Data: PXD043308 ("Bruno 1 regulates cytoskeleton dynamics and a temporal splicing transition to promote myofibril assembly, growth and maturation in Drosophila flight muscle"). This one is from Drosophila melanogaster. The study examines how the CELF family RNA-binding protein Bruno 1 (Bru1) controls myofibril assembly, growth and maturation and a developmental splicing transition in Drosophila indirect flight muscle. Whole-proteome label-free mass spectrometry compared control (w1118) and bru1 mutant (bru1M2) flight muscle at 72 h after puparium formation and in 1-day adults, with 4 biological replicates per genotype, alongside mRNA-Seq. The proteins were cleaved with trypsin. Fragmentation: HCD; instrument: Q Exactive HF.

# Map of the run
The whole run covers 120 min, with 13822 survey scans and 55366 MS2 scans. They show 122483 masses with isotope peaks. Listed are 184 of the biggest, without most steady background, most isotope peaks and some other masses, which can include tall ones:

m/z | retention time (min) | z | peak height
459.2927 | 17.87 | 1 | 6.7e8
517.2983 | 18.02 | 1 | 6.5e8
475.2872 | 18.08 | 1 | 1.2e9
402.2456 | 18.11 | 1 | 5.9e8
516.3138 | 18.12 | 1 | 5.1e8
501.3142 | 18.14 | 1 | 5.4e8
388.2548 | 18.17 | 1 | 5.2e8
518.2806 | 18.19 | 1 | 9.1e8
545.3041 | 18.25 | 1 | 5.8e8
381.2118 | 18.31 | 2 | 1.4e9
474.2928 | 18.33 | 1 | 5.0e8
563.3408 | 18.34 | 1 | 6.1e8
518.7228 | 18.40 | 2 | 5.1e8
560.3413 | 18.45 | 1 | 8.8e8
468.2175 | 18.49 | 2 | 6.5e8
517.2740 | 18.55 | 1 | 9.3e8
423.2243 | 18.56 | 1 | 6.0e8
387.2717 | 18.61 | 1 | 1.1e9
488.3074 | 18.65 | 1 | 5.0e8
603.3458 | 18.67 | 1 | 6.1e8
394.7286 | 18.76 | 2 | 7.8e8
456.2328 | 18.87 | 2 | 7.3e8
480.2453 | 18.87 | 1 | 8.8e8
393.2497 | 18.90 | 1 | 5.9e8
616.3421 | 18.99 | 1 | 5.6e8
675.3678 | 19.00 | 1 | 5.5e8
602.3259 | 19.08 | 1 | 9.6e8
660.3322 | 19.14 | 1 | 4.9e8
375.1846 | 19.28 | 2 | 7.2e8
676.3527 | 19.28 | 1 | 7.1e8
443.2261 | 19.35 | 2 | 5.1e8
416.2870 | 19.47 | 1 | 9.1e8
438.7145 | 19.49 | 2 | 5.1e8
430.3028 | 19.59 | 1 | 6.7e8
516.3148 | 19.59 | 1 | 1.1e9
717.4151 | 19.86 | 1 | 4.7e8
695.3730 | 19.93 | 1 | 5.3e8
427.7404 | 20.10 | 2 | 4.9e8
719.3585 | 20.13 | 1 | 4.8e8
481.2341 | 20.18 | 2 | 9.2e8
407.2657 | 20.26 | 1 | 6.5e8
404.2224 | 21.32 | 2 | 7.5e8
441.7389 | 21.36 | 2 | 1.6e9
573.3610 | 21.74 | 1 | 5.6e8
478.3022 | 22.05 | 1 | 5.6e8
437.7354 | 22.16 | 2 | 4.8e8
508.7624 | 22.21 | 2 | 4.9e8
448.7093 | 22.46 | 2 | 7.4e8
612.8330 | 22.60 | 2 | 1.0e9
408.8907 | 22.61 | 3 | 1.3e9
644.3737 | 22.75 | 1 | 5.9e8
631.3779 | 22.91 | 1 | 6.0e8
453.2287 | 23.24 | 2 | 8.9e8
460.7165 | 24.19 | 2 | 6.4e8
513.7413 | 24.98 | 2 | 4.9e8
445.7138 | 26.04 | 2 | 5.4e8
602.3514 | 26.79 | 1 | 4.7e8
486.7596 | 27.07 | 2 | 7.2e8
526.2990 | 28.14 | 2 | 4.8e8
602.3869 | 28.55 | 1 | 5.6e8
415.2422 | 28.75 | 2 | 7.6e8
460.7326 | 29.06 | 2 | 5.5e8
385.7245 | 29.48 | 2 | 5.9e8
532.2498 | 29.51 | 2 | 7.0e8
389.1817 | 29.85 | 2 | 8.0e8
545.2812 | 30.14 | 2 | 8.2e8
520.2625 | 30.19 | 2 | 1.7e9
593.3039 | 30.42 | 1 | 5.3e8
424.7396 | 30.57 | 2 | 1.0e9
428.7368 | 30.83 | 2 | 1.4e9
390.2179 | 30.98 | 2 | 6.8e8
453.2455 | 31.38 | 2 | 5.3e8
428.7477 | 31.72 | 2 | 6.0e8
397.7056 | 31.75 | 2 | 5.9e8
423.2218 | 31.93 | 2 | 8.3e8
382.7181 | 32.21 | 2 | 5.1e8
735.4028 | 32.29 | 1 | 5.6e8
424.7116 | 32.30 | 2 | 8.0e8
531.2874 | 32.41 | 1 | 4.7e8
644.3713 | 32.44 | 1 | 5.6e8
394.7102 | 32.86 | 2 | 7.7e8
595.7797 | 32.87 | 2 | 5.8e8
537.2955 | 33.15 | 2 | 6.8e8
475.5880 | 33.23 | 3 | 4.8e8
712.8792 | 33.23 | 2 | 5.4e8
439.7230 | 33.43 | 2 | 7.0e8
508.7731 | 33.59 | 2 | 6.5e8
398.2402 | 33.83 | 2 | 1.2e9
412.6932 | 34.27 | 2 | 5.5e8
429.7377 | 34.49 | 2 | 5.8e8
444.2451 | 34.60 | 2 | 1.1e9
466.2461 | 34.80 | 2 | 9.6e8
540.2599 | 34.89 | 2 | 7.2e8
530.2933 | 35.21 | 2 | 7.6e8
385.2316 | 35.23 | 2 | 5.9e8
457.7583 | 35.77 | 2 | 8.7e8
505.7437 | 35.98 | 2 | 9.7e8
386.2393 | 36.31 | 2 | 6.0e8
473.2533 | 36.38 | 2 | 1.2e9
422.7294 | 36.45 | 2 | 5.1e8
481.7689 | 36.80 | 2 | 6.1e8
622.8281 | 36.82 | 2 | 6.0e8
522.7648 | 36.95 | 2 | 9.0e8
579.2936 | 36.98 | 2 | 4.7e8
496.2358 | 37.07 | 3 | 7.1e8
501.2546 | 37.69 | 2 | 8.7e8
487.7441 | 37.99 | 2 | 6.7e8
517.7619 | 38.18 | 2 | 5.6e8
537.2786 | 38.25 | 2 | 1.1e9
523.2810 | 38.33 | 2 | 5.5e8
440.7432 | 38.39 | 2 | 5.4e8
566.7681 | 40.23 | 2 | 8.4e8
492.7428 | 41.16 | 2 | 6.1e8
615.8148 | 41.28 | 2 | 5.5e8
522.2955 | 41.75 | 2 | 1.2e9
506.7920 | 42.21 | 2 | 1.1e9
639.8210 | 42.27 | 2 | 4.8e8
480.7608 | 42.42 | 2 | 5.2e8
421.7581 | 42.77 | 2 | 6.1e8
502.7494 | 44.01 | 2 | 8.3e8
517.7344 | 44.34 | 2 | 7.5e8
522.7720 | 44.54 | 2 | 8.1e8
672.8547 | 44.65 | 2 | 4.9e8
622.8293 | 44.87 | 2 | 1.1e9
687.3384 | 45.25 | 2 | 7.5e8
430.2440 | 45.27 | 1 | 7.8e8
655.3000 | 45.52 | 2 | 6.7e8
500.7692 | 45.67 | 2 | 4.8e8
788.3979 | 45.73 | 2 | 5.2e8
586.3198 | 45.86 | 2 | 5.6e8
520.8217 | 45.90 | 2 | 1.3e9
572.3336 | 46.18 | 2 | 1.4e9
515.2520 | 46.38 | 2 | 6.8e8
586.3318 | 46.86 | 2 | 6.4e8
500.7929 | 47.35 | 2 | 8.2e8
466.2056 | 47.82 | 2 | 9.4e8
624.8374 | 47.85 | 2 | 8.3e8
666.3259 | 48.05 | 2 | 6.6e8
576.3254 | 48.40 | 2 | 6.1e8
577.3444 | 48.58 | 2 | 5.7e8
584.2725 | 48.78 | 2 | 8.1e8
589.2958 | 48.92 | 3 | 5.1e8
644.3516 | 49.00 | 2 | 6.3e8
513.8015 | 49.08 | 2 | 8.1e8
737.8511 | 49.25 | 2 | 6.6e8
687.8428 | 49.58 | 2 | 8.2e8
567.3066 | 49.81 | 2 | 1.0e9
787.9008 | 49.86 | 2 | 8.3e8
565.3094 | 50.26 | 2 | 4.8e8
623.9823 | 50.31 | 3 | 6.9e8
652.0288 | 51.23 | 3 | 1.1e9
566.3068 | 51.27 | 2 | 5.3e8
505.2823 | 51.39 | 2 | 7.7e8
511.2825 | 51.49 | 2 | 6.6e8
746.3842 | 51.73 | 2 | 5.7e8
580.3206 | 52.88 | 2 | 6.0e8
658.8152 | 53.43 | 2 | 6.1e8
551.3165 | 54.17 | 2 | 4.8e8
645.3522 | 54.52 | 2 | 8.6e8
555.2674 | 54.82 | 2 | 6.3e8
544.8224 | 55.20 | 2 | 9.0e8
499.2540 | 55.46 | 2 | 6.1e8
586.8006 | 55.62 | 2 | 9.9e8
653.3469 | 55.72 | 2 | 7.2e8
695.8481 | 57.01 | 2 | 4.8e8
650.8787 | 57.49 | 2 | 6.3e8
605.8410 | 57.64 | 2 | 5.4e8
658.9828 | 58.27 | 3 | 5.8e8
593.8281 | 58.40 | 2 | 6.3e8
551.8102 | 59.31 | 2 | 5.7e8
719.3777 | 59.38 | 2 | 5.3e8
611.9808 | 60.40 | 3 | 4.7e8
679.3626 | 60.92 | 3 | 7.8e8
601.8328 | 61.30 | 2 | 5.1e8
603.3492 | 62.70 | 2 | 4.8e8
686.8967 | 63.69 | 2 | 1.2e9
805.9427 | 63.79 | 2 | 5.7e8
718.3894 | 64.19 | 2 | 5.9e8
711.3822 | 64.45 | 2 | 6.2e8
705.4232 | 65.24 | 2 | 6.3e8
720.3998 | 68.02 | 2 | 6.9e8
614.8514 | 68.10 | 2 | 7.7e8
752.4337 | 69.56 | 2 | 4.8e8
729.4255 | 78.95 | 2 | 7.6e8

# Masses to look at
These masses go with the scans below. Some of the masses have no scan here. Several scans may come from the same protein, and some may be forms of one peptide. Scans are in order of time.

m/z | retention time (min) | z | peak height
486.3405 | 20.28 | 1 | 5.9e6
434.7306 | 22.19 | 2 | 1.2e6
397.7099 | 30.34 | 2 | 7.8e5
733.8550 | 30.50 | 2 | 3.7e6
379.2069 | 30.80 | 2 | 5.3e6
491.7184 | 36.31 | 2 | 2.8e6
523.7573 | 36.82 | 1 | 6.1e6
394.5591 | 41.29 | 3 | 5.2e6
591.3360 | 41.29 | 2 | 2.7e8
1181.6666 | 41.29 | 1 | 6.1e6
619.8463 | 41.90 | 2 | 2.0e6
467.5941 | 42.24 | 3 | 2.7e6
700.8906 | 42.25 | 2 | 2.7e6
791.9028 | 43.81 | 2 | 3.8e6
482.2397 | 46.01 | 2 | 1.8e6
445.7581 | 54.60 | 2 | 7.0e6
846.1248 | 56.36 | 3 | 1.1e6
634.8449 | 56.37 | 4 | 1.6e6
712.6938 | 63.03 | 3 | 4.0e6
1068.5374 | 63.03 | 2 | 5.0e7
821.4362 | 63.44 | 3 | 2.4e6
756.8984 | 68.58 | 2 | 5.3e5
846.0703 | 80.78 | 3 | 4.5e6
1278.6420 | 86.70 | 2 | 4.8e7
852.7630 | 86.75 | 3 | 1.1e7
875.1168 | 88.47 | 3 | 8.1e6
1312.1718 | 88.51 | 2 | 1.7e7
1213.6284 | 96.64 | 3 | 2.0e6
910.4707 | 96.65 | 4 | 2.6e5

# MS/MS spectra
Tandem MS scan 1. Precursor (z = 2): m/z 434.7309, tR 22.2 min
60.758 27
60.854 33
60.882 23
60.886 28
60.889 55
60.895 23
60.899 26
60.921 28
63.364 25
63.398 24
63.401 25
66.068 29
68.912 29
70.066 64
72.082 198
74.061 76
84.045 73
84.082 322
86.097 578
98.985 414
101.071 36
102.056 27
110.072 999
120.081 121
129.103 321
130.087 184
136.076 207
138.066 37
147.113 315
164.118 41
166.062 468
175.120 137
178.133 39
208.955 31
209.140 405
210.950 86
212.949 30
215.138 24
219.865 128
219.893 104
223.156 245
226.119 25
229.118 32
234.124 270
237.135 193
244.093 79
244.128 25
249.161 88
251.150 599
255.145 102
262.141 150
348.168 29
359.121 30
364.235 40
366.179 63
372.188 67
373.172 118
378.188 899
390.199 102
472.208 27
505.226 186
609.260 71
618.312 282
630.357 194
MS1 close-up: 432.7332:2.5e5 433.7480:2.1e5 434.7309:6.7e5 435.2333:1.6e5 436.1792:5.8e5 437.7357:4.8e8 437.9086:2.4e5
Assigned peaks:
147.113	y1 +K
262.141	y2 +D
390.199	y3 +Q
505.226	y4 +D
618.312	y5 +L
378.188	y6++ +H
251.150	b2 +IH
364.235	b3 +L
129.103	y1-H2O
130.087	y1-NH3
244.128	y2-H2O
372.188	y3-H2O
373.172	y3-NH3
223.156	a2
229.118	int(LD)
244.093	int(DQ)
359.121	int(DQD)
366.179	int(HLD)
472.208	int(LDQD)
84.045	Imm-Q-NH3
84.082	Imm-K-NH3
86.097	Imm-L/I
101.071	Imm-Q
110.072	Imm-H
Sequence: IHLDQDK (confidence 99%)
From: Probable phosphorylase b kinase regulatory subunit alpha (CG7766, Q9W391)

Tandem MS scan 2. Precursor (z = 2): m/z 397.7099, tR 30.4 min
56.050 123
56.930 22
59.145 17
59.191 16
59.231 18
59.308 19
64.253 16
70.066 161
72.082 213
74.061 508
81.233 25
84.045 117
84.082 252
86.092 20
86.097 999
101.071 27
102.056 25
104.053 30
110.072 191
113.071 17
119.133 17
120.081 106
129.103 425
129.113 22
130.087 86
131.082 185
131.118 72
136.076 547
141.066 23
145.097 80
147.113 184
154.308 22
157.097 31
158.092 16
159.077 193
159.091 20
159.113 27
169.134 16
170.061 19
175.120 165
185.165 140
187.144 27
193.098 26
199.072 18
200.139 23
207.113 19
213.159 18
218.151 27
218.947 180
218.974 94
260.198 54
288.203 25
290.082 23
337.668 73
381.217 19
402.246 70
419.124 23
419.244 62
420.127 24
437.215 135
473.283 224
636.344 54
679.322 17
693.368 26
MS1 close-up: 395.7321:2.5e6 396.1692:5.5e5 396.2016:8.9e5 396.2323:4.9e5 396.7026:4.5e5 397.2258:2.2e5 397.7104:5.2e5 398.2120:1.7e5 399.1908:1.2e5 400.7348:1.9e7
Assigned peaks:
175.120	y1 +R
288.203	y2 +I
402.246	y3 +N
473.283	y4 +A
636.344	y5 +Y
693.368	y6 +G
159.077	b2 +TG
158.092	y1-NH3
141.066	b2-H2O
74.061	a1
131.082	a2
86.097	Imm-L/I
129.113	Imm-R
136.076	Imm-Y
Sequence: TGYANIR (confidence 99%)
From: Complex I intermediate-associated protein 30, mitochondrial (NdufAF1, Q9VAI1)

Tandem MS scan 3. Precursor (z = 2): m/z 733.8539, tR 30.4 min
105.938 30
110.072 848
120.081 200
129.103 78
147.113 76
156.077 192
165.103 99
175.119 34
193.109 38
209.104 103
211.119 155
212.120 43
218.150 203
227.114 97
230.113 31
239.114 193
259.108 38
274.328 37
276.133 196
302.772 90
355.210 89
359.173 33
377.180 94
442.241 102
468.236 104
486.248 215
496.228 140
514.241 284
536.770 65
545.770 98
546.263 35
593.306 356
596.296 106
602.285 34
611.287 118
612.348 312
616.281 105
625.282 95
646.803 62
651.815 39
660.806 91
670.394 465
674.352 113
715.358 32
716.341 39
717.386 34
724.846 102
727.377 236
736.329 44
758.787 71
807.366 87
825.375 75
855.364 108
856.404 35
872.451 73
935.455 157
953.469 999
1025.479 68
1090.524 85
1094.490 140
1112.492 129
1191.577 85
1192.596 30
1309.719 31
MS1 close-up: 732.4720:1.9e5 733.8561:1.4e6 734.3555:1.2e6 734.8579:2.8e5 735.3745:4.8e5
Assigned peaks: no ion series assigned
Sequence: no peptide assigned

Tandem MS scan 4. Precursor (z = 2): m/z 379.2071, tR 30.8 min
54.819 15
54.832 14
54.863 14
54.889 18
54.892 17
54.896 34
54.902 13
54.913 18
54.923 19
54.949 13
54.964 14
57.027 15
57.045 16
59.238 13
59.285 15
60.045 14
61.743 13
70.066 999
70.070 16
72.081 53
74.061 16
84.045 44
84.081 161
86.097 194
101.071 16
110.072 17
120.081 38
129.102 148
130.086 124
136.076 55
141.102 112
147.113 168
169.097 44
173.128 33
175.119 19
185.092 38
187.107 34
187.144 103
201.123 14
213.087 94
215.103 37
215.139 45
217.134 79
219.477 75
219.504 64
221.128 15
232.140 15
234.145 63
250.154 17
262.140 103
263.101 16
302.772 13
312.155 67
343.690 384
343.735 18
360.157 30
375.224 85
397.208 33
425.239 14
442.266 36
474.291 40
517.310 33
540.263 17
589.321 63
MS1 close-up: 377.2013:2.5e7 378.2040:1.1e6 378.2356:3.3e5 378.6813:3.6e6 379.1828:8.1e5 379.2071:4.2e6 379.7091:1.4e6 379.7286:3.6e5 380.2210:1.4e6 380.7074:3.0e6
Assigned peaks:
147.113	y1 +K
262.140	y2 +D
375.224	y3 +L
474.291	y4 +V
589.321	y5 +D
343.690	y6++ +P
169.097	b2 +AP
129.102	y1-H2O
130.086	y1-NH3
141.102	a2
185.092	int(PD-CO)
187.107	int(DV-CO)
213.087	int(PD)
215.103	int(DV)
312.155	int(PDV)
425.239	int(PDVL)
540.263	int(PDVLD)
70.066	Imm-P
72.081	Imm-V
84.081	Imm-K-NH3
86.097	Imm-L/I
Sequence: APDVLDK (confidence 99%)
From: Complex I intermediate-associated protein 30, mitochondrial (NdufAF1, Q9VAI1)

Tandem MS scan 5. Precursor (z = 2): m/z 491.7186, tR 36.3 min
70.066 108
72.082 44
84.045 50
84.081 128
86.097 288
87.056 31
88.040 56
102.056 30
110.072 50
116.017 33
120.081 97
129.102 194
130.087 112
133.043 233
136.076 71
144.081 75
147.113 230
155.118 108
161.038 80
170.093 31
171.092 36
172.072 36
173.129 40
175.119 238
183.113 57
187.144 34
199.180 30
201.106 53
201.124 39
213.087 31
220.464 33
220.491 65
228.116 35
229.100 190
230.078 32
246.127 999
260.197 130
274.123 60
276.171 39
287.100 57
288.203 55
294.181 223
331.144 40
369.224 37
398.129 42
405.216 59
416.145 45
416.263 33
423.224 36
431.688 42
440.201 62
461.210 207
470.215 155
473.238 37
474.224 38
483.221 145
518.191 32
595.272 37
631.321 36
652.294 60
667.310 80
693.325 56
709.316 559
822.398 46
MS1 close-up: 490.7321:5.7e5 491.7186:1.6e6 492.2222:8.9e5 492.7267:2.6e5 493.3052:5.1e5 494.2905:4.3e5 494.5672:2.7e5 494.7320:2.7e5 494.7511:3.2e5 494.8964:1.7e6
Assigned peaks:
147.113	y1 +K
709.316	y6
822.398	y7 +L
274.123	b2 +C[Carbamidomethyl]L
129.102	y1-H2O
130.087	y1-NH3
470.215	b4-H2O
133.043	a1
246.127	a2
72.082	Imm-V
84.081	Imm-K-NH3
86.097	Imm-L/I
88.040	Imm-D
Sequence: C[Carbamidomethyl]LVDTC[Carbamidomethyl]SK (confidence 30%)
From: Asparagine synthetase [glutamine-hydrolyzing] (AsnS, Q7KTW9), if the peptide is right

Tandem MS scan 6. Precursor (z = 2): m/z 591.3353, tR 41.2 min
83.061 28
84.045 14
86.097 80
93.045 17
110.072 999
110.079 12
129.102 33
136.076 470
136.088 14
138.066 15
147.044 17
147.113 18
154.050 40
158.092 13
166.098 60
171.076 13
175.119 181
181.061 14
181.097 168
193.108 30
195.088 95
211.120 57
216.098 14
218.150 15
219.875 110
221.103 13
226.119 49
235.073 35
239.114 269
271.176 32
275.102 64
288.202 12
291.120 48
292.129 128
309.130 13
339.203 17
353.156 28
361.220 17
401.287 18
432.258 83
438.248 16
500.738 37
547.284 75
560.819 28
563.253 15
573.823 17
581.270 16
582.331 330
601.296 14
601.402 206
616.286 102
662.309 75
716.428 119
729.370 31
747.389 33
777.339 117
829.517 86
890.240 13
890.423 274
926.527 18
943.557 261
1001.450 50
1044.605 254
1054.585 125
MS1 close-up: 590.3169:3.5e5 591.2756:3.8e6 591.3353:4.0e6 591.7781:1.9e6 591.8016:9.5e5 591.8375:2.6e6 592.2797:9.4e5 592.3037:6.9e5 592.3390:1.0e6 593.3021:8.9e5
Assigned peaks:
175.119	y1 +R
288.202	y2 +I
401.287	y3 +I
601.402	y5 +TV
716.428	y6 +D
829.517	y7 +I
943.557	y8 +N
1044.605	y9 +T
239.114	b2 +HT
353.156	b3 +N
581.270	b5 +ID
158.092	y1-NH3
271.176	y2-NH3
926.527	y8-NH3
221.103	b2-H2O
563.253	b5-H2O
211.120	a2
582.331	prec-H2O++
216.098	int(TN)
86.097	Imm-L/I
110.072	Imm-H
Sequence: HTNIDTVIIR (confidence 99%)
From: Isocitric dehydrogenase subunit beta (Idh3b, Q9VD58)
Probable co-eluting peptide: YQLDDDASVR (2+), giving b2 292.129, y3 361.220, y4 432.258, y5 547.284, y6 662.309, y7 777.339, y8 890.423

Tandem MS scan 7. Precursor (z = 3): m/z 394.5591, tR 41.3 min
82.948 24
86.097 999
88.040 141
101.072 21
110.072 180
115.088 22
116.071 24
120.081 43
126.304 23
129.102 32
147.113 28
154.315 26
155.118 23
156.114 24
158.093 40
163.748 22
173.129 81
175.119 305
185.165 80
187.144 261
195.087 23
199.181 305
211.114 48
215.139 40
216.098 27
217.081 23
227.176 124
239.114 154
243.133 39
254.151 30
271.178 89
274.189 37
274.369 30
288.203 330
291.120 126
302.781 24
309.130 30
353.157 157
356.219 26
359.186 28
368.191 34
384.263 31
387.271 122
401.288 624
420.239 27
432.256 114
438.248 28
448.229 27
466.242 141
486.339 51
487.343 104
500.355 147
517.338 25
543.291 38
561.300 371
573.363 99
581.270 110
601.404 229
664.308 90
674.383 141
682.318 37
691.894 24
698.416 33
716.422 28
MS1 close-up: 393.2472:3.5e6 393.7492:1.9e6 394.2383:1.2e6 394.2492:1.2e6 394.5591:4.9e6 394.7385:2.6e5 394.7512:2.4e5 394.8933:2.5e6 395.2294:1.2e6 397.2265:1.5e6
The same neutral mass as scan 6, at another charge and at about the same time. Shared peaks include scan 6's b2, b3, b5, y1, y2, y3 and y5.
Assigned peaks:
175.119	y1 +R
288.203	y2 +I
401.288	y3 +I
500.355	y4 +V
601.404	y5 +T
239.114	b2 +HT
353.157	b3 +N
466.242	b4 +I
581.270	b5 +D
682.318	b6 +T
158.093	y1-NH3
271.178	y2-NH3
384.263	y3-NH3
698.416	y6-H2O
448.229	b4-H2O
664.308	b6-H2O
438.248	a4
199.181	int(II-CO)
216.098	int(TN)
217.081	int(DT)
227.176	int(II)
86.097	Imm-L/I
88.040	Imm-D
110.072	Imm-H
Sequence: HTNIDTVIIR (confidence 99%)
From: Isocitric dehydrogenase subunit beta (Idh3b, Q9VD58)

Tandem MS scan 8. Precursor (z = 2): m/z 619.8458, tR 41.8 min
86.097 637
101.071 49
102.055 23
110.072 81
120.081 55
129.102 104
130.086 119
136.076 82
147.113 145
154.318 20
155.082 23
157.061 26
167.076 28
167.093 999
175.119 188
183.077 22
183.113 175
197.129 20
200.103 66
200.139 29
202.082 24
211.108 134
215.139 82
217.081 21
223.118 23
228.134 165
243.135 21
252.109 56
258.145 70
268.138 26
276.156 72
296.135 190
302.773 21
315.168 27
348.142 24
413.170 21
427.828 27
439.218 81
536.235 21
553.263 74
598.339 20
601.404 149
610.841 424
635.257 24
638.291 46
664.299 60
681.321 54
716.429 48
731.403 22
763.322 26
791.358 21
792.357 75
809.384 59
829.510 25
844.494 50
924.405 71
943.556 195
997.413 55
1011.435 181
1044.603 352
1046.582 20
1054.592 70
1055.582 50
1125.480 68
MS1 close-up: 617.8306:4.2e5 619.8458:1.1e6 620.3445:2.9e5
Compared with scan 6, the neutral mass is about 57.02 Da heavier. Shared peaks include scan 6's y1, y5, y6, y7, y8 and y9. Moved by the same mass: that scan's b2 to 296.135, b5 to 638.291.
Assigned peaks:
175.119	y1 +R
601.404	y5
716.429	y6 +D
829.510	y7 +I
943.556	y8 +N
1044.603	y9 +T
296.135	b2 +H[Carbamidomethyl]T
638.291	b5 +NID
167.093	a1
268.138	a2
610.841	prec-H2O++
200.139	int(NI-CO)
217.081	int(DT)
228.134	int(NI)
86.097	Imm-L/I
110.072	Imm-H
Sequence: H[Carbamidomethyl]TNIDTVIIR (confidence 80%) or [Carbamidomethyl]-HTNIDTVIIR (confidence 10%)
These differ only in where the modification sits.
From: Isocitric dehydrogenase subunit beta (Idh3b, Q9VD58)

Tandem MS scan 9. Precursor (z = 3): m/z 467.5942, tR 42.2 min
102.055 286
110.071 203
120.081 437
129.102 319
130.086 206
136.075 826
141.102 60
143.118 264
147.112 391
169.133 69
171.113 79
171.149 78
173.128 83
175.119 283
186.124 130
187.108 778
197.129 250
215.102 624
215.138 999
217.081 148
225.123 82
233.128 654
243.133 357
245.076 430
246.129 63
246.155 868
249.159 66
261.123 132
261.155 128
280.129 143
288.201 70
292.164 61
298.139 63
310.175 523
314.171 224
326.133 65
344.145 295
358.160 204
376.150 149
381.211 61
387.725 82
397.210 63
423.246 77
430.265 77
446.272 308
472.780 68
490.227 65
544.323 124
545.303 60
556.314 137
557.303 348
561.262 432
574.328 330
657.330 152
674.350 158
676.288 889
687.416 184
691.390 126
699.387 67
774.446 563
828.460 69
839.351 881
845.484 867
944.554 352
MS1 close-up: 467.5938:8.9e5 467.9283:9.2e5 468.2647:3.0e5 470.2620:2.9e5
Assigned peaks:
147.112	y1 +K
261.155	y2 +N
446.272	y3 +K[Carbamidomethyl]
574.328	y4 +Q
687.416	y5 +I
774.446	y6 +S
387.725	y6++
845.484	y7 +A
423.246	y7++
944.554	y8 +V
472.780	y8++
243.133	b2 +LE
358.160	b3 +D
129.102	y1-H2O
130.086	y1-NH3
557.303	y4-NH3
828.460	y7-NH3
225.123	b2-H2O
215.138	a2
314.171	int(DVV)
326.133	int(EDV-H2O)
344.145	int(EDV)
102.055	Imm-E
Sequence: LEDVVASIQK[Carbamidomethyl]NK (confidence 90%)
From: Isocitric dehydrogenase subunit beta (Idh3b, Q9VD58)

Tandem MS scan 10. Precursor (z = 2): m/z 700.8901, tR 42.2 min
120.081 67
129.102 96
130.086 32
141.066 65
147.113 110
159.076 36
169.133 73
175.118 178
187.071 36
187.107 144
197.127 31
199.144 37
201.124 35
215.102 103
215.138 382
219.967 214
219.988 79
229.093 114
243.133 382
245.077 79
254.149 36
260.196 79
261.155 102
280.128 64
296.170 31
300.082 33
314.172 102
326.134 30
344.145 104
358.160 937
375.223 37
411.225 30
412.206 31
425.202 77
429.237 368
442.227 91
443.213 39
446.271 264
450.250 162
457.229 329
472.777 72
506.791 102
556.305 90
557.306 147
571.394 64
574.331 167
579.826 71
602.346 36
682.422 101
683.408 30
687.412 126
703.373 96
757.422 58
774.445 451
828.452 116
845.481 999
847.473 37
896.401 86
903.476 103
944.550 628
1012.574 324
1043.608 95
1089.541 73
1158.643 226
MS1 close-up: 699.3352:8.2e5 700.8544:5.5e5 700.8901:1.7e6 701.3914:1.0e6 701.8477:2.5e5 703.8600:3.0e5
Same neutral mass as scan 9, in a different charge state and at about the same time. The peaks in common include that scan's y2, y3, y4, y5, y6, y7, y8 and y8++.
Assigned peaks:
147.113	y1 +K
261.155	y2 +N
446.271	y3 +K[Carbamidomethyl]
574.331	y4 +Q
687.412	y5 +I
774.445	y6 +S
845.481	y7 +A
944.550	y8 +V
472.777	y8++
1158.643	y10 +DV
579.826	y10++
243.133	b2 +LE
358.160	b3 +D
457.229	b4 +V
129.102	y1-H2O
130.086	y1-NH3
557.306	y4-NH3
757.422	y6-NH3
828.452	y7-NH3
215.138	a2
429.237	a4
141.066	int(AS-H2O)
159.076	int(AS)
187.107	int(DV-CO)
199.144	int(VV)
201.124	int(SI)
215.102	int(DV)
245.077	int(ED)
314.172	int(DVV)
326.134	int(EDV-H2O)
344.145	int(EDV)
443.213	int(EDVV)
Sequence: LEDVVASIQK[Carbamidomethyl]NK (confidence 90%)
From: Isocitric dehydrogenase subunit beta (Idh3b, Q9VD58)

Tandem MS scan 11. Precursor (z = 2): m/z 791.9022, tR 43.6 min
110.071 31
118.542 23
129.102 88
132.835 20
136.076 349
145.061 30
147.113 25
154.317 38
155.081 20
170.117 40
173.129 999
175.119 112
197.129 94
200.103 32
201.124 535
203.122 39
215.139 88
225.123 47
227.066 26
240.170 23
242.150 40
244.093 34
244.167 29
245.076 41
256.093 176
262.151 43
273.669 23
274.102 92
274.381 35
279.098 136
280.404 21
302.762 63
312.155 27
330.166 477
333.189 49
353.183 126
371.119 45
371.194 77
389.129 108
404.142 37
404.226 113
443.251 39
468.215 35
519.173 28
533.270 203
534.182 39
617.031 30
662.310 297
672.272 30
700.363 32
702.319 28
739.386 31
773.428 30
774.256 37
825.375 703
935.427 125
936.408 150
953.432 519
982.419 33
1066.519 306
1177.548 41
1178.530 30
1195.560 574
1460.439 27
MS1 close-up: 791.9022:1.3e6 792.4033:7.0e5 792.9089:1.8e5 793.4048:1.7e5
Assigned peaks: no ion series assigned
Sequence: none found

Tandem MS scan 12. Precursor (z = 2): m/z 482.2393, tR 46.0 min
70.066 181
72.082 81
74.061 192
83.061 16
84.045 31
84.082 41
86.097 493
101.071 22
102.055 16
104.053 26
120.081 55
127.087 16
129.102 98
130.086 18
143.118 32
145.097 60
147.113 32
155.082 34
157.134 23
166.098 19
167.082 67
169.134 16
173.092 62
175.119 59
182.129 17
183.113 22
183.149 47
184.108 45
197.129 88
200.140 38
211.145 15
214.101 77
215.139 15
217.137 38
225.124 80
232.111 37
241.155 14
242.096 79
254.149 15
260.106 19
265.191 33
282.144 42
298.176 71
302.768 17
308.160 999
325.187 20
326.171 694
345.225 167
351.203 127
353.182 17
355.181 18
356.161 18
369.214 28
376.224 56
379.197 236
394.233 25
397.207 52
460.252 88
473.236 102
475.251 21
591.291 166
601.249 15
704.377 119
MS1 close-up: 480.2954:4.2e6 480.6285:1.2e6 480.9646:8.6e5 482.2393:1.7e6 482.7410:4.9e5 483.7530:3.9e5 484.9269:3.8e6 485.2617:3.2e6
Assigned peaks:
175.119	y1 +R
345.225	y3 +GL
460.252	y4 +D
591.291	y5 +M
704.377	y6 +I
260.106	b2 +QM
242.096	b2-H2O
355.181	b3-H2O
356.161	b3-NH3
601.249	b5-H2O
101.071	a1
232.111	a2
473.236	prec-H2O++
84.045	Imm-Q-NH3
86.097	Imm-L/I
104.053	Imm-M
Sequence: QMIMDGLR (confidence 99%)
From: Complex I intermediate-associated protein 30, mitochondrial (NdufAF1, Q9VAI1)

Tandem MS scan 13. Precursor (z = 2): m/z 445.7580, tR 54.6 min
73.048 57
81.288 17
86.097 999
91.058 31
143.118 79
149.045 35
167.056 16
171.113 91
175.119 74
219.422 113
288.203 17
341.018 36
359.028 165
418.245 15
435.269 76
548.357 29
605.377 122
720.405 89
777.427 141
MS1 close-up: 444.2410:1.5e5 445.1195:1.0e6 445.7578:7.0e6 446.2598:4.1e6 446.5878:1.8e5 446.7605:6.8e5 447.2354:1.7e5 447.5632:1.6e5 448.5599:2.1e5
Assigned peaks:
175.119	y1 +R
288.203	y2 +L
435.269	y3 +F
548.357	y4 +L
605.377	y5 +G
720.405	y6 +D
777.427	y7 +G
171.113	b2 +LG
418.245	y3-NH3
143.118	a2
86.097	Imm-L/I
Sequence: LGDGLFLR (confidence 99%)
From: Isocitric dehydrogenase subunit beta (Idh3b, Q9VD58)

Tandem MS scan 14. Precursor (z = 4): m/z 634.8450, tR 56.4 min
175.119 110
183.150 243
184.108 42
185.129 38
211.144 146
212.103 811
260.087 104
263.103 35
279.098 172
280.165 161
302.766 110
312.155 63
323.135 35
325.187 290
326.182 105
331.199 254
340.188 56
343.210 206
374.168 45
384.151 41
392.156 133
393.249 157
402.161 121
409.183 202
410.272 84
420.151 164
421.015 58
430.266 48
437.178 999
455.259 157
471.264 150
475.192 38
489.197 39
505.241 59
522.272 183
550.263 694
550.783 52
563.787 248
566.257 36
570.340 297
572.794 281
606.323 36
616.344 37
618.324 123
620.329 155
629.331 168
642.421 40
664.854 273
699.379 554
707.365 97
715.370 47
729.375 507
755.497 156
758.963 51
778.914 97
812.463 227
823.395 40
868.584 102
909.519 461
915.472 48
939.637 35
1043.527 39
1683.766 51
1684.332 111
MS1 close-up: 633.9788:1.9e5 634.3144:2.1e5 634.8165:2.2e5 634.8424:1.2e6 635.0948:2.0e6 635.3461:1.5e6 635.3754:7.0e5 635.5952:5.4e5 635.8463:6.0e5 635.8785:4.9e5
Assigned peaks:
175.119	y1 +R
343.210	y3 +PA
471.264	y4 +Q
570.340	y5 +V
699.379	y6 +E
812.463	y7 +I
909.519	y8 +P
455.259	y8++
185.129	b2 +LA
566.257	b5 +EHD
915.472	b8 +LHV
1043.527	b9 +Q
522.272	b9++
572.794	b10++ +T
629.331	b11++ +I
664.854	b12++ +A
729.375	b13++ +E
778.914	b14++ +V
326.182	y3-NH3
563.787	b10-H2O++
620.329	b11-H2O++
183.150	int(PI-CO)
211.144	int(PI)
325.187	int(VQP)
340.188	int(PIE)
Sequence: LAEHDLHVQTIAEVAPIEVQPAR (confidence 99%)
From: Probable phosphorylase b kinase regulatory subunit alpha (CG7766, Q9W391)

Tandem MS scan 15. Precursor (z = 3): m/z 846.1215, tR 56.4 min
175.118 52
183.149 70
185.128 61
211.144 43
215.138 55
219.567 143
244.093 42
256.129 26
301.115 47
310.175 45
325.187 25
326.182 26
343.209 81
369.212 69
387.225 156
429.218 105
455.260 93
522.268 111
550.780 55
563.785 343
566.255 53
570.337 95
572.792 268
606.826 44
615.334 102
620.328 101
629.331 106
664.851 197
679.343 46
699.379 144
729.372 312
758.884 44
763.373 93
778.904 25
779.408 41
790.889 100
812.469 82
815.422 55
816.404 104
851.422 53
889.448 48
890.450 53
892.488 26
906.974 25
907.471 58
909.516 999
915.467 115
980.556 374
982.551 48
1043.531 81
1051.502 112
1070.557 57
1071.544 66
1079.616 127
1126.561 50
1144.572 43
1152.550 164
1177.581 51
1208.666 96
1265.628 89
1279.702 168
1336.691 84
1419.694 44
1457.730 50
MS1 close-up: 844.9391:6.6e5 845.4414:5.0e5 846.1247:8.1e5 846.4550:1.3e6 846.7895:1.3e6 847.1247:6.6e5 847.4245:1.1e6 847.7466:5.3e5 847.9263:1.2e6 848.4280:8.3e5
The same neutral mass as scan 14, at another charge and at about the same time. Recurring here: scan 14's b14++, y1, y3, y5, y6, y7, y8 and y8++.
Assigned peaks:
175.118	y1 +R
343.209	y3 +PA
570.337	y5 +VQ
699.379	y6 +E
812.469	y7 +I
909.516	y8 +P
455.260	y8++
980.556	y9 +A
1079.616	y10 +V
1208.666	y11 +E
1279.702	y12 +A
185.128	b2 +LA
566.255	b5 +EHD
679.343	b6 +L
816.404	b7 +H
915.467	b8 +V
1043.531	b9 +Q
522.268	b9++
1144.572	b10 +T
572.792	b10++
629.331	b11++ +I
664.851	b12++ +A
1457.730	b13 +E
729.372	b13++
778.904	b14++ +V
326.182	y3-NH3
892.488	y8-NH3
1126.561	b10-H2O
563.785	b10-H2O++
620.328	b11-H2O++
183.149	int(PI-CO)
211.144	int(PI)
215.138	int(TI)
325.187	int(VQP)
779.408	b14++ M+1
Sequence: LAEHDLHVQTIAEVAPIEVQPAR (confidence 99%)
From: Probable phosphorylase b kinase regulatory subunit alpha (CG7766, Q9W391)

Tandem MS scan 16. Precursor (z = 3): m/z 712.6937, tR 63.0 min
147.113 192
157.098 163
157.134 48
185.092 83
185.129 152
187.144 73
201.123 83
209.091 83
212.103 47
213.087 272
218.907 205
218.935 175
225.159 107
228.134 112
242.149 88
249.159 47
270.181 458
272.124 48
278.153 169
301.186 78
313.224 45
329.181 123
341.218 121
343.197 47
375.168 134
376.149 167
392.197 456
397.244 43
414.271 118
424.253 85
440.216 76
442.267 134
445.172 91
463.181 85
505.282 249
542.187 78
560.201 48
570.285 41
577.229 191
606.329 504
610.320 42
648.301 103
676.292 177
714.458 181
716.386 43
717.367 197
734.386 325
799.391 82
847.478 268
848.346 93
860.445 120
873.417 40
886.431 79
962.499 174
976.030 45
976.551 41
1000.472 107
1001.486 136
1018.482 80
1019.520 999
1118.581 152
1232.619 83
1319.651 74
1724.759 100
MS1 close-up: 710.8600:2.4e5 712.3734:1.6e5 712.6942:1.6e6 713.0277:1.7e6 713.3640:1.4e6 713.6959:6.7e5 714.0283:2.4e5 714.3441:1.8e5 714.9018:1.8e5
Assigned peaks:
147.113	y1 +K
278.153	y2 +M
392.197	y3 +N
505.282	y4 +L
606.329	y5 +T
734.386	y6 +Q
847.478	y7 +L
962.499	y8 +D
1019.520	y9 +G
1118.581	y10 +V
1232.619	y11 +N
1319.651	y12 +S
799.391	y14++ +DY
157.098	b2 +GV
270.181	b3 +L
341.218	b4 +A
442.267	b5 +T
1018.482	b10
375.168	y3-NH3
716.386	y6-H2O
717.367	y6-NH3
424.253	b5-H2O
886.431	b9-H2O
1000.472	b10-H2O
313.224	a4
414.271	a5
157.134	int(LA-CO)
185.092	int(PD-CO)
185.129	int(LA)
213.087	int(PD)
228.134	int(LN)
242.149	int(LQ)
272.124	int(VGD)
329.181	int(TLN)
343.197	int(LQT)
376.149	int(PDY)
463.181	int(PDYS)
577.229	int(PDYSN)
676.292	int(PDYSNV)
Sequence: GVLATPDYSNVGDLQTLNMK (confidence 99%)
From: Isocitric dehydrogenase subunit beta (Idh3b, Q9VD58)

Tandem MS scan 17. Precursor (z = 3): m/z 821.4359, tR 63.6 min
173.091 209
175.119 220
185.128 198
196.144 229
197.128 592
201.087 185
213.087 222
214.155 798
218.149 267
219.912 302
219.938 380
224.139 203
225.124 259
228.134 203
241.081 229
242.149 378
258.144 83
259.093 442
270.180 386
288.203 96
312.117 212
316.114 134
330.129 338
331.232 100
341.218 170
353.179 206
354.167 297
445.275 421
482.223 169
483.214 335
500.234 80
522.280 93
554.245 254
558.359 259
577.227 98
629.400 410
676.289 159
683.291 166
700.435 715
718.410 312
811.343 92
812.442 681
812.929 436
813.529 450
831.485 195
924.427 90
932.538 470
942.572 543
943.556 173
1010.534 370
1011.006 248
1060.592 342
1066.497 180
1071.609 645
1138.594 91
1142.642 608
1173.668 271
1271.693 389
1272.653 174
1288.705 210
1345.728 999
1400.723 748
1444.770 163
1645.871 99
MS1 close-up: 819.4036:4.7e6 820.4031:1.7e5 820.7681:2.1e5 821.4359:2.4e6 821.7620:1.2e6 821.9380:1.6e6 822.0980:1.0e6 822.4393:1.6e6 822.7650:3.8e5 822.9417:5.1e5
Assigned peaks:
175.119	y1 +R
288.203	y2 +L
718.410	y5 +NMK[Carbamidomethyl]
831.485	y6 +L
932.538	y7 +T
1060.592	y8 +Q
1173.668	y9 +L
1288.705	y10 +D
1345.728	y11 +G
1645.871	y14 +SNV
1011.006	y17++ +PDY
270.180	b3 +GVL
341.218	b4 +A
522.280	y8-NH3++
577.227	int(PDYSN)
676.289	int(PDYSNV)
Sequence: GVLATPDYSNVGDLQTLNMK[Carbamidomethyl]LR (confidence 40%)
From: Isocitric dehydrogenase subunit beta (Idh3b, Q9VD58), if the peptide is right

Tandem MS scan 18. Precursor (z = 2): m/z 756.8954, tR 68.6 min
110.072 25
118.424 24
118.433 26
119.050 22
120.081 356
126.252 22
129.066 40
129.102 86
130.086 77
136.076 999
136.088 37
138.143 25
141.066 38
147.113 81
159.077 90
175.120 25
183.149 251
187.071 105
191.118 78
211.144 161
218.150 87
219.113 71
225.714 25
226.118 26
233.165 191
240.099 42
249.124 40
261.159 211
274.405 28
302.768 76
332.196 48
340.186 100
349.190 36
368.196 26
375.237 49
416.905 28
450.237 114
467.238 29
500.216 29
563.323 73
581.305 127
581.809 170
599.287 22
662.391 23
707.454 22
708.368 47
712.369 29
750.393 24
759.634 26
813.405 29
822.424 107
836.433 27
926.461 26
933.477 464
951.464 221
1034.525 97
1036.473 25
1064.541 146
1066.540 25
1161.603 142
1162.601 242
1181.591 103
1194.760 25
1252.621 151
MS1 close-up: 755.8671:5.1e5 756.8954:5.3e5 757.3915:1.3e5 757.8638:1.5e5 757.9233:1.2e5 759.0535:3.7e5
Assigned peaks:
175.120	y1 +R
375.237	y3 +LS
708.368	y6 +FAD
836.433	y7 +Q
933.477	y8 +P
467.238	y8++
1034.525	y9 +T
1181.591	y10 +F
1252.621	y11 +A
261.159	b2 +IF
332.196	b3 +A
233.165	a2
120.081	Imm-F
Sequence: IFAFTPQFADLSR (confidence 99%)
From: Probable phosphorylase b kinase regulatory subunit alpha (CG7766, Q9W391)

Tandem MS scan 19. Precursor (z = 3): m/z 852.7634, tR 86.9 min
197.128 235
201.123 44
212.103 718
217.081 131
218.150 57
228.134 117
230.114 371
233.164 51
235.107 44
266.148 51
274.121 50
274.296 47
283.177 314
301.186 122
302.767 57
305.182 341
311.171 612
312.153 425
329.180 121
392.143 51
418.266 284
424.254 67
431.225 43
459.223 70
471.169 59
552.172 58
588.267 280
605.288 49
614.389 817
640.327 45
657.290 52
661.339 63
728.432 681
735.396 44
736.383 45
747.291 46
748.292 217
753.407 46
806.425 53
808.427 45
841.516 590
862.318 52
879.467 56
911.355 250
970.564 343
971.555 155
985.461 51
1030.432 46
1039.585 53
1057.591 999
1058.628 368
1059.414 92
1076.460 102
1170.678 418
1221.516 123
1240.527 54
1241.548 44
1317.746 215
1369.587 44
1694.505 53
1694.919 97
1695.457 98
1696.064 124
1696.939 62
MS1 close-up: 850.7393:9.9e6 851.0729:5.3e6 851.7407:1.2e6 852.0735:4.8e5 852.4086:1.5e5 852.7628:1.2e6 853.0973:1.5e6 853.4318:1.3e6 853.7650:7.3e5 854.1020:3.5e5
Assigned peaks:
218.150	y2 +AK
305.182	y3 +S
418.266	y4 +L
614.389	y6 +PV
728.432	y7 +N
841.516	y8 +I
970.564	y9 +E
1057.591	y10 +S
1170.678	y11 +L
1317.746	y12 +F
230.114	b3 +AAS
329.180	b4 +V
640.327	b7 +PVD
1076.460	b10 +FEC[Carbamidomethyl]
201.123	y2-NH3
1039.585	y10-H2O
212.103	b3-H2O
311.171	b4-H2O
1221.516	b11-H2O
301.186	a4
197.128	int(VP)
217.081	int(SE)
228.134	int(IN)
392.143	int(DFE)
424.254	int(INPV)
459.223	int(PVDF)
471.169	int(C[Carbamidomethyl]YF)
588.267	int(PVDFE)
Sequence: AASVPVDFEC[Carbamidomethyl]YFLSEINPVLSAK (confidence 99%)
From: Isocitric dehydrogenase subunit beta (Idh3b, Q9VD58)

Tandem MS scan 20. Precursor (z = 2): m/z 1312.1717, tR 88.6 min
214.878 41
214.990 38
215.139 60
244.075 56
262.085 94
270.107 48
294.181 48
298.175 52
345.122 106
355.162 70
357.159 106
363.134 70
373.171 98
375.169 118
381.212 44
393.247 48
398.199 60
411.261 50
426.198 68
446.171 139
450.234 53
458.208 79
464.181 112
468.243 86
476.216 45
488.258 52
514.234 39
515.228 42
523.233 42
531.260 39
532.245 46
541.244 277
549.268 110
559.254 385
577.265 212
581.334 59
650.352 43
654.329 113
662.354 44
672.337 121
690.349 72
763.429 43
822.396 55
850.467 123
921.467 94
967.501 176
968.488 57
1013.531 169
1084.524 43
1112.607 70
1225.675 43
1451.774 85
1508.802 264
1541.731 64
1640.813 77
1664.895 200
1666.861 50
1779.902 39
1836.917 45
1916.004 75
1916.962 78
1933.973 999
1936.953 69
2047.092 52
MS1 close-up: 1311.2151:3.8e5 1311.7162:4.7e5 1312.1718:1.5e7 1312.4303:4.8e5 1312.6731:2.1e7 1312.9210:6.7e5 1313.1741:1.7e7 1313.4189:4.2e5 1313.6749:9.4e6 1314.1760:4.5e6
Assigned peaks:
294.181	y2 +FK
393.247	y3 +V
650.352	y5 +QE
763.429	y6 +L
850.467	y7 +S
1013.531	y8 +Y
1112.607	y9 +V
1225.675	y10 +L
1451.774	y12 +PE
1508.802	y13 +G
1664.895	y15 +GV
1779.902	y16 +D
1836.917	y17 +G
1933.973	y18 +P
967.501	y18++
2047.092	y19 +I
363.134	b3 +TTC[Carbamidomethyl]
464.181	b4 +T
577.265	b5 +L
690.349	b6 +I
1916.004	y18-H2O
1916.962	y18-NH3
345.122	b3-H2O
446.171	b4-H2O
559.254	b5-H2O
672.337	b6-H2O
549.268	a5
662.354	a6
215.139	int(TL)
244.075	int(TC[Carbamidomethyl]-H2O)
262.085	int(TC[Carbamidomethyl])
270.107	int(PGD)
357.159	int(C[Carbamidomethyl]TL-H2O)
375.169	int(C[Carbamidomethyl]TL)
426.198	int(PGDGV)
476.216	int(TC[Carbamidomethyl]TL)
Sequence: TTC[Carbamidomethyl]TLIPGDGVGPELVYSLQEVFK (confidence 98%)
From: Isocitric dehydrogenase subunit beta (Idh3b, Q9VD58)

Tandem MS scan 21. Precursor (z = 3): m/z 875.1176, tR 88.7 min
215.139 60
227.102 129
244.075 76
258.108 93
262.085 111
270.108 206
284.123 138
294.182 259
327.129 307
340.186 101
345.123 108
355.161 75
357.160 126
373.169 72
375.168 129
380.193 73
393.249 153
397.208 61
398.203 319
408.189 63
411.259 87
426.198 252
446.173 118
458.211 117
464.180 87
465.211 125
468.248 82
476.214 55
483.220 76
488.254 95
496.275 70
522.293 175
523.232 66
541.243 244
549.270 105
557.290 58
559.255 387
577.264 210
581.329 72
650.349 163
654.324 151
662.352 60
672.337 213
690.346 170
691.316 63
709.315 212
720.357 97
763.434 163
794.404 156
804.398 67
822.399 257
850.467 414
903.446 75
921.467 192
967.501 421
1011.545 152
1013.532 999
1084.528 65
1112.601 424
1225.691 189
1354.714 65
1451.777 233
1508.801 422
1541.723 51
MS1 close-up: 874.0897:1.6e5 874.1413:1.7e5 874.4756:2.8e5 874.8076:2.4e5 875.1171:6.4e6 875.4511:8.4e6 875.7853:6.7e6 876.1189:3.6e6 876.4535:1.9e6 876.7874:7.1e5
The same neutral mass as scan 20, at another charge and at about the same time. Shared peaks include scan 20's y6, y7, y8, y9, y10, y12, y13 and y18++.
Assigned peaks:
294.182	y2 +FK
393.249	y3 +V
522.293	y4 +E
650.349	y5 +Q
763.434	y6 +L
850.467	y7 +S
1013.532	y8 +Y
1112.601	y9 +V
1225.691	y10 +L
1354.714	y11 +E
1451.777	y12 +P
1508.801	y13 +G
967.501	y18++
464.180	b4
577.264	b5 +L
690.346	b6 +I
345.123	b3-H2O
446.173	b4-H2O
559.255	b5-H2O
672.337	b6-H2O
549.270	a5
662.352	a6
215.139	int(TL)
227.102	int(PE)
244.075	int(TC[Carbamidomethyl]-H2O)
258.108	int(QE)
262.085	int(TC[Carbamidomethyl])
270.108	int(PGD)
284.123	int(GPE)
327.129	int(PGDG)
340.186	int(PEL)
357.160	int(C[Carbamidomethyl]TL-H2O)
375.168	int(C[Carbamidomethyl]TL)
397.208	int(GPEL)
426.198	int(PGDGV)
476.214	int(TC[Carbamidomethyl]TL)
483.220	int(PGDGVG)
488.254	int(C[Carbamidomethyl]TLI)
Sequence: TTC[Carbamidomethyl]TLIPGDGVGPELVYSLQEVFK (confidence 98%)
From: Isocitric dehydrogenase subunit beta (Idh3b, Q9VD58)

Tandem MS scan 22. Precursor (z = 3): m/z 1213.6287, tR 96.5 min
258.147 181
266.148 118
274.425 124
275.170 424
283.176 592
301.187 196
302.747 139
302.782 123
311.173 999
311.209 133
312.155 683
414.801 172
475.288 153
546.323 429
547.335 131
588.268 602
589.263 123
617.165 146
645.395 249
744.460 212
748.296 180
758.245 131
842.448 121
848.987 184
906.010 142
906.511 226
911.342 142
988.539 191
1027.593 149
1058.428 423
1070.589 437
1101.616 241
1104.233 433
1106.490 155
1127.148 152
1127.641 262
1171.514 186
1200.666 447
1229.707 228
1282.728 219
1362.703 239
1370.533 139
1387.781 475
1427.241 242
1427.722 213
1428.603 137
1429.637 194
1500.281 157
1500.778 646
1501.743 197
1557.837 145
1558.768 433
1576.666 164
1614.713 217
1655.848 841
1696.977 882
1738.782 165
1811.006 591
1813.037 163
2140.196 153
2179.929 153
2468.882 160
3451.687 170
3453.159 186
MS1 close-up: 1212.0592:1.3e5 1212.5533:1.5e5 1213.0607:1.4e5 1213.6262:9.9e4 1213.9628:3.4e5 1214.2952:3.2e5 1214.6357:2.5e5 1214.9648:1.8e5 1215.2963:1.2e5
Compared with scan 19, the neutral mass is about 1082.60 Da heavier. Shifted by that mass: scan 19's y3 to 1387.781 (y13 here), y6 to 1696.977 (y16 here), y7 to 1811.006 (y17 here), y10 to 2140.196 (y20 here).
Assigned peaks:
275.170	y2 +QK
475.288	y4 +SI
546.323	y5 +A
645.395	y6 +V
744.460	y7 +V
988.539	y9 +ED
1101.616	y10 +L
1229.707	y11 +K
1387.781	y13 +SA
1696.977	y16 +PVL
848.987	y16++
1811.006	y17 +N
906.010	y17++
2140.196	y20 +SEI
1070.589	y20++
1127.148	y21++ +L
1200.666	y22++ +F
1500.281	y26++
1655.848	y29++ +PVD
258.147	y2-NH3
842.448	y8-NH3
1282.728	y12-H2O
311.173	b4-H2O
312.155	int(PVD)
588.268	int(PVDFE)
748.296	int(PVDFEC[Carbamidomethyl])
906.511	y17++ M+1
1127.641	y21++ M+1
Sequence: AASVPVDFEC[Carbamidomethyl]YFLSEINPVLSAKLEDVVASIQK (confidence 99%)
From: Isocitric dehydrogenase subunit beta (Idh3b, Q9VD58)

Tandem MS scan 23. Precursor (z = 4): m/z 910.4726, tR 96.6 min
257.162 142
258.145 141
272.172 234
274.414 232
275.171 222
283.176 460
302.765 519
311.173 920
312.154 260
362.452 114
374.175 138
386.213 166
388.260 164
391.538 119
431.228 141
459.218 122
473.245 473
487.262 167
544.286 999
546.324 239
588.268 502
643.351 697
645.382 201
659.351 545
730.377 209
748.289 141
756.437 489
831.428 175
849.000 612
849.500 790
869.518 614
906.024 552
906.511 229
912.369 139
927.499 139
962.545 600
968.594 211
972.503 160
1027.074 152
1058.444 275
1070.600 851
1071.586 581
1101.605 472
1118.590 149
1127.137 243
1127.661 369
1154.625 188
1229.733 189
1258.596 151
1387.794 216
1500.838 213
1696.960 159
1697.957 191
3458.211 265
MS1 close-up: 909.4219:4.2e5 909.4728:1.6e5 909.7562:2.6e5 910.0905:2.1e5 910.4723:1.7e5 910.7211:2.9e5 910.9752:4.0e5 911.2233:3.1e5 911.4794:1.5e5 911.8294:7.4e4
The same neutral mass as scan 22, in a different charge state and at about the same time. Recurring here: that scan's y10, y11, y13, y16, y16++, y17++, y20++ and y21++.
Assigned peaks:
275.171	y2 +QK
388.260	y3 +I
546.324	y5 +AS
645.382	y6 +V
1101.605	y10
1229.733	y11 +K
1387.794	y13 +SA
1500.838	y14 +L
1696.960	y16 +PV
849.000	y16++
906.024	y17++ +N
962.545	y18++ +I
1027.074	y19++ +E
1070.600	y20++ +S
1127.137	y21++ +L
257.162	y2-H2O
258.145	y2-NH3
311.173	b4-H2O
1058.444	b10-H2O
312.154	int(PVD)
588.268	int(PVDFE)
849.500	y16++ M+1
1697.957	y16 M+1
Sequence: AASVPVDFEC[Carbamidomethyl]YFLSEINPVLSAKLEDVVASIQK (confidence 90%)
From: Isocitric dehydrogenase subunit beta (Idh3b, Q9VD58)

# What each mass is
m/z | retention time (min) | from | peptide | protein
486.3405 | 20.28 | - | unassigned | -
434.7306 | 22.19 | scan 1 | IHLDQDK | CG7766
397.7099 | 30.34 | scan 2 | TGYANIR | NdufAF1
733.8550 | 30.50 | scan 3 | unassigned | -
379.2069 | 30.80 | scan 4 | APDVLDK | NdufAF1
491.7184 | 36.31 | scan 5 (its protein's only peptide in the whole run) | C[Carbamidomethyl]LVDTC[Carbamidomethyl]SK (only a guess) | AsnS, if the peptide is right (rests on one peptide)
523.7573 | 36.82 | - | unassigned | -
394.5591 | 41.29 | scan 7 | HTNIDTVIIR | Idh3b
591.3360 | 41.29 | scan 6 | HTNIDTVIIR | Idh3b
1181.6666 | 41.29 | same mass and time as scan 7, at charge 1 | HTNIDTVIIR | Idh3b
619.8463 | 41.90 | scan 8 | H[Carbamidomethyl]TNIDTVIIR (site uncertain) | Idh3b
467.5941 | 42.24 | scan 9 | LEDVVASIQK[Carbamidomethyl]NK | Idh3b
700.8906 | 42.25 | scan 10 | LEDVVASIQK[Carbamidomethyl]NK | Idh3b
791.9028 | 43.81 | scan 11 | unassigned | -
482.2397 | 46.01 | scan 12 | QMIMDGLR | NdufAF1
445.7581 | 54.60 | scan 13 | LGDGLFLR | Idh3b
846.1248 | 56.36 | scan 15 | LAEHDLHVQTIAEVAPIEVQPAR | CG7766
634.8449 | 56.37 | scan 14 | LAEHDLHVQTIAEVAPIEVQPAR | CG7766
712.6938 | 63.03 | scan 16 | GVLATPDYSNVGDLQTLNMK | Idh3b
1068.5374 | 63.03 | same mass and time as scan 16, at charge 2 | GVLATPDYSNVGDLQTLNMK | Idh3b
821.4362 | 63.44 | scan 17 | GVLATPDYSNVGDLQTLNMK[Carbamidomethyl]LR (only a guess) | Idh3b, if the peptide is right
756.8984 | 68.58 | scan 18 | IFAFTPQFADLSR | CG7766
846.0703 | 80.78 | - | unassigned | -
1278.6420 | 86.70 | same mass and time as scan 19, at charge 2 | AASVPVDFEC[Carbamidomethyl]YFLSEINPVLSAK | Idh3b
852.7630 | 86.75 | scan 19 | AASVPVDFEC[Carbamidomethyl]YFLSEINPVLSAK | Idh3b
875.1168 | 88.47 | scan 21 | TTC[Carbamidomethyl]TLIPGDGVGPELVYSLQEVFK | Idh3b
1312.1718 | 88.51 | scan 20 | TTC[Carbamidomethyl]TLIPGDGVGPELVYSLQEVFK | Idh3b
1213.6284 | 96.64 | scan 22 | AASVPVDFEC[Carbamidomethyl]YFLSEINPVLSAKLEDVVASIQK | Idh3b
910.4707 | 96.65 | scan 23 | AASVPVDFEC[Carbamidomethyl]YFLSEINPVLSAKLEDVVASIQK | Idh3b

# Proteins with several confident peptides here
- Scans 1, 14, 15 and 18: 3 peptides of Probable phosphorylase b kinase regulatory subunit alpha (CG7766, Q9W391). These scans cover residues 455-477, 517-529 and 569-575 of its 1247 residues.
- Scans 2, 4 and 12: 3 peptides of Complex I intermediate-associated protein 30, mitochondrial (NdufAF1, Q9VAI1). These scans cover residues 51-58, 96-102 and 147-153 of its 296 residues.
- Scans 6, 7, 8, 9, 10, 13, 16, 19, 20, 21, 22 and 23: 7 peptides of Isocitric dehydrogenase subunit beta (Idh3b, Q9VD58). These scans cover residues 38-96, 101-120, 144-153 and 213-220 of its 370 residues. Scan 17 may belong here too.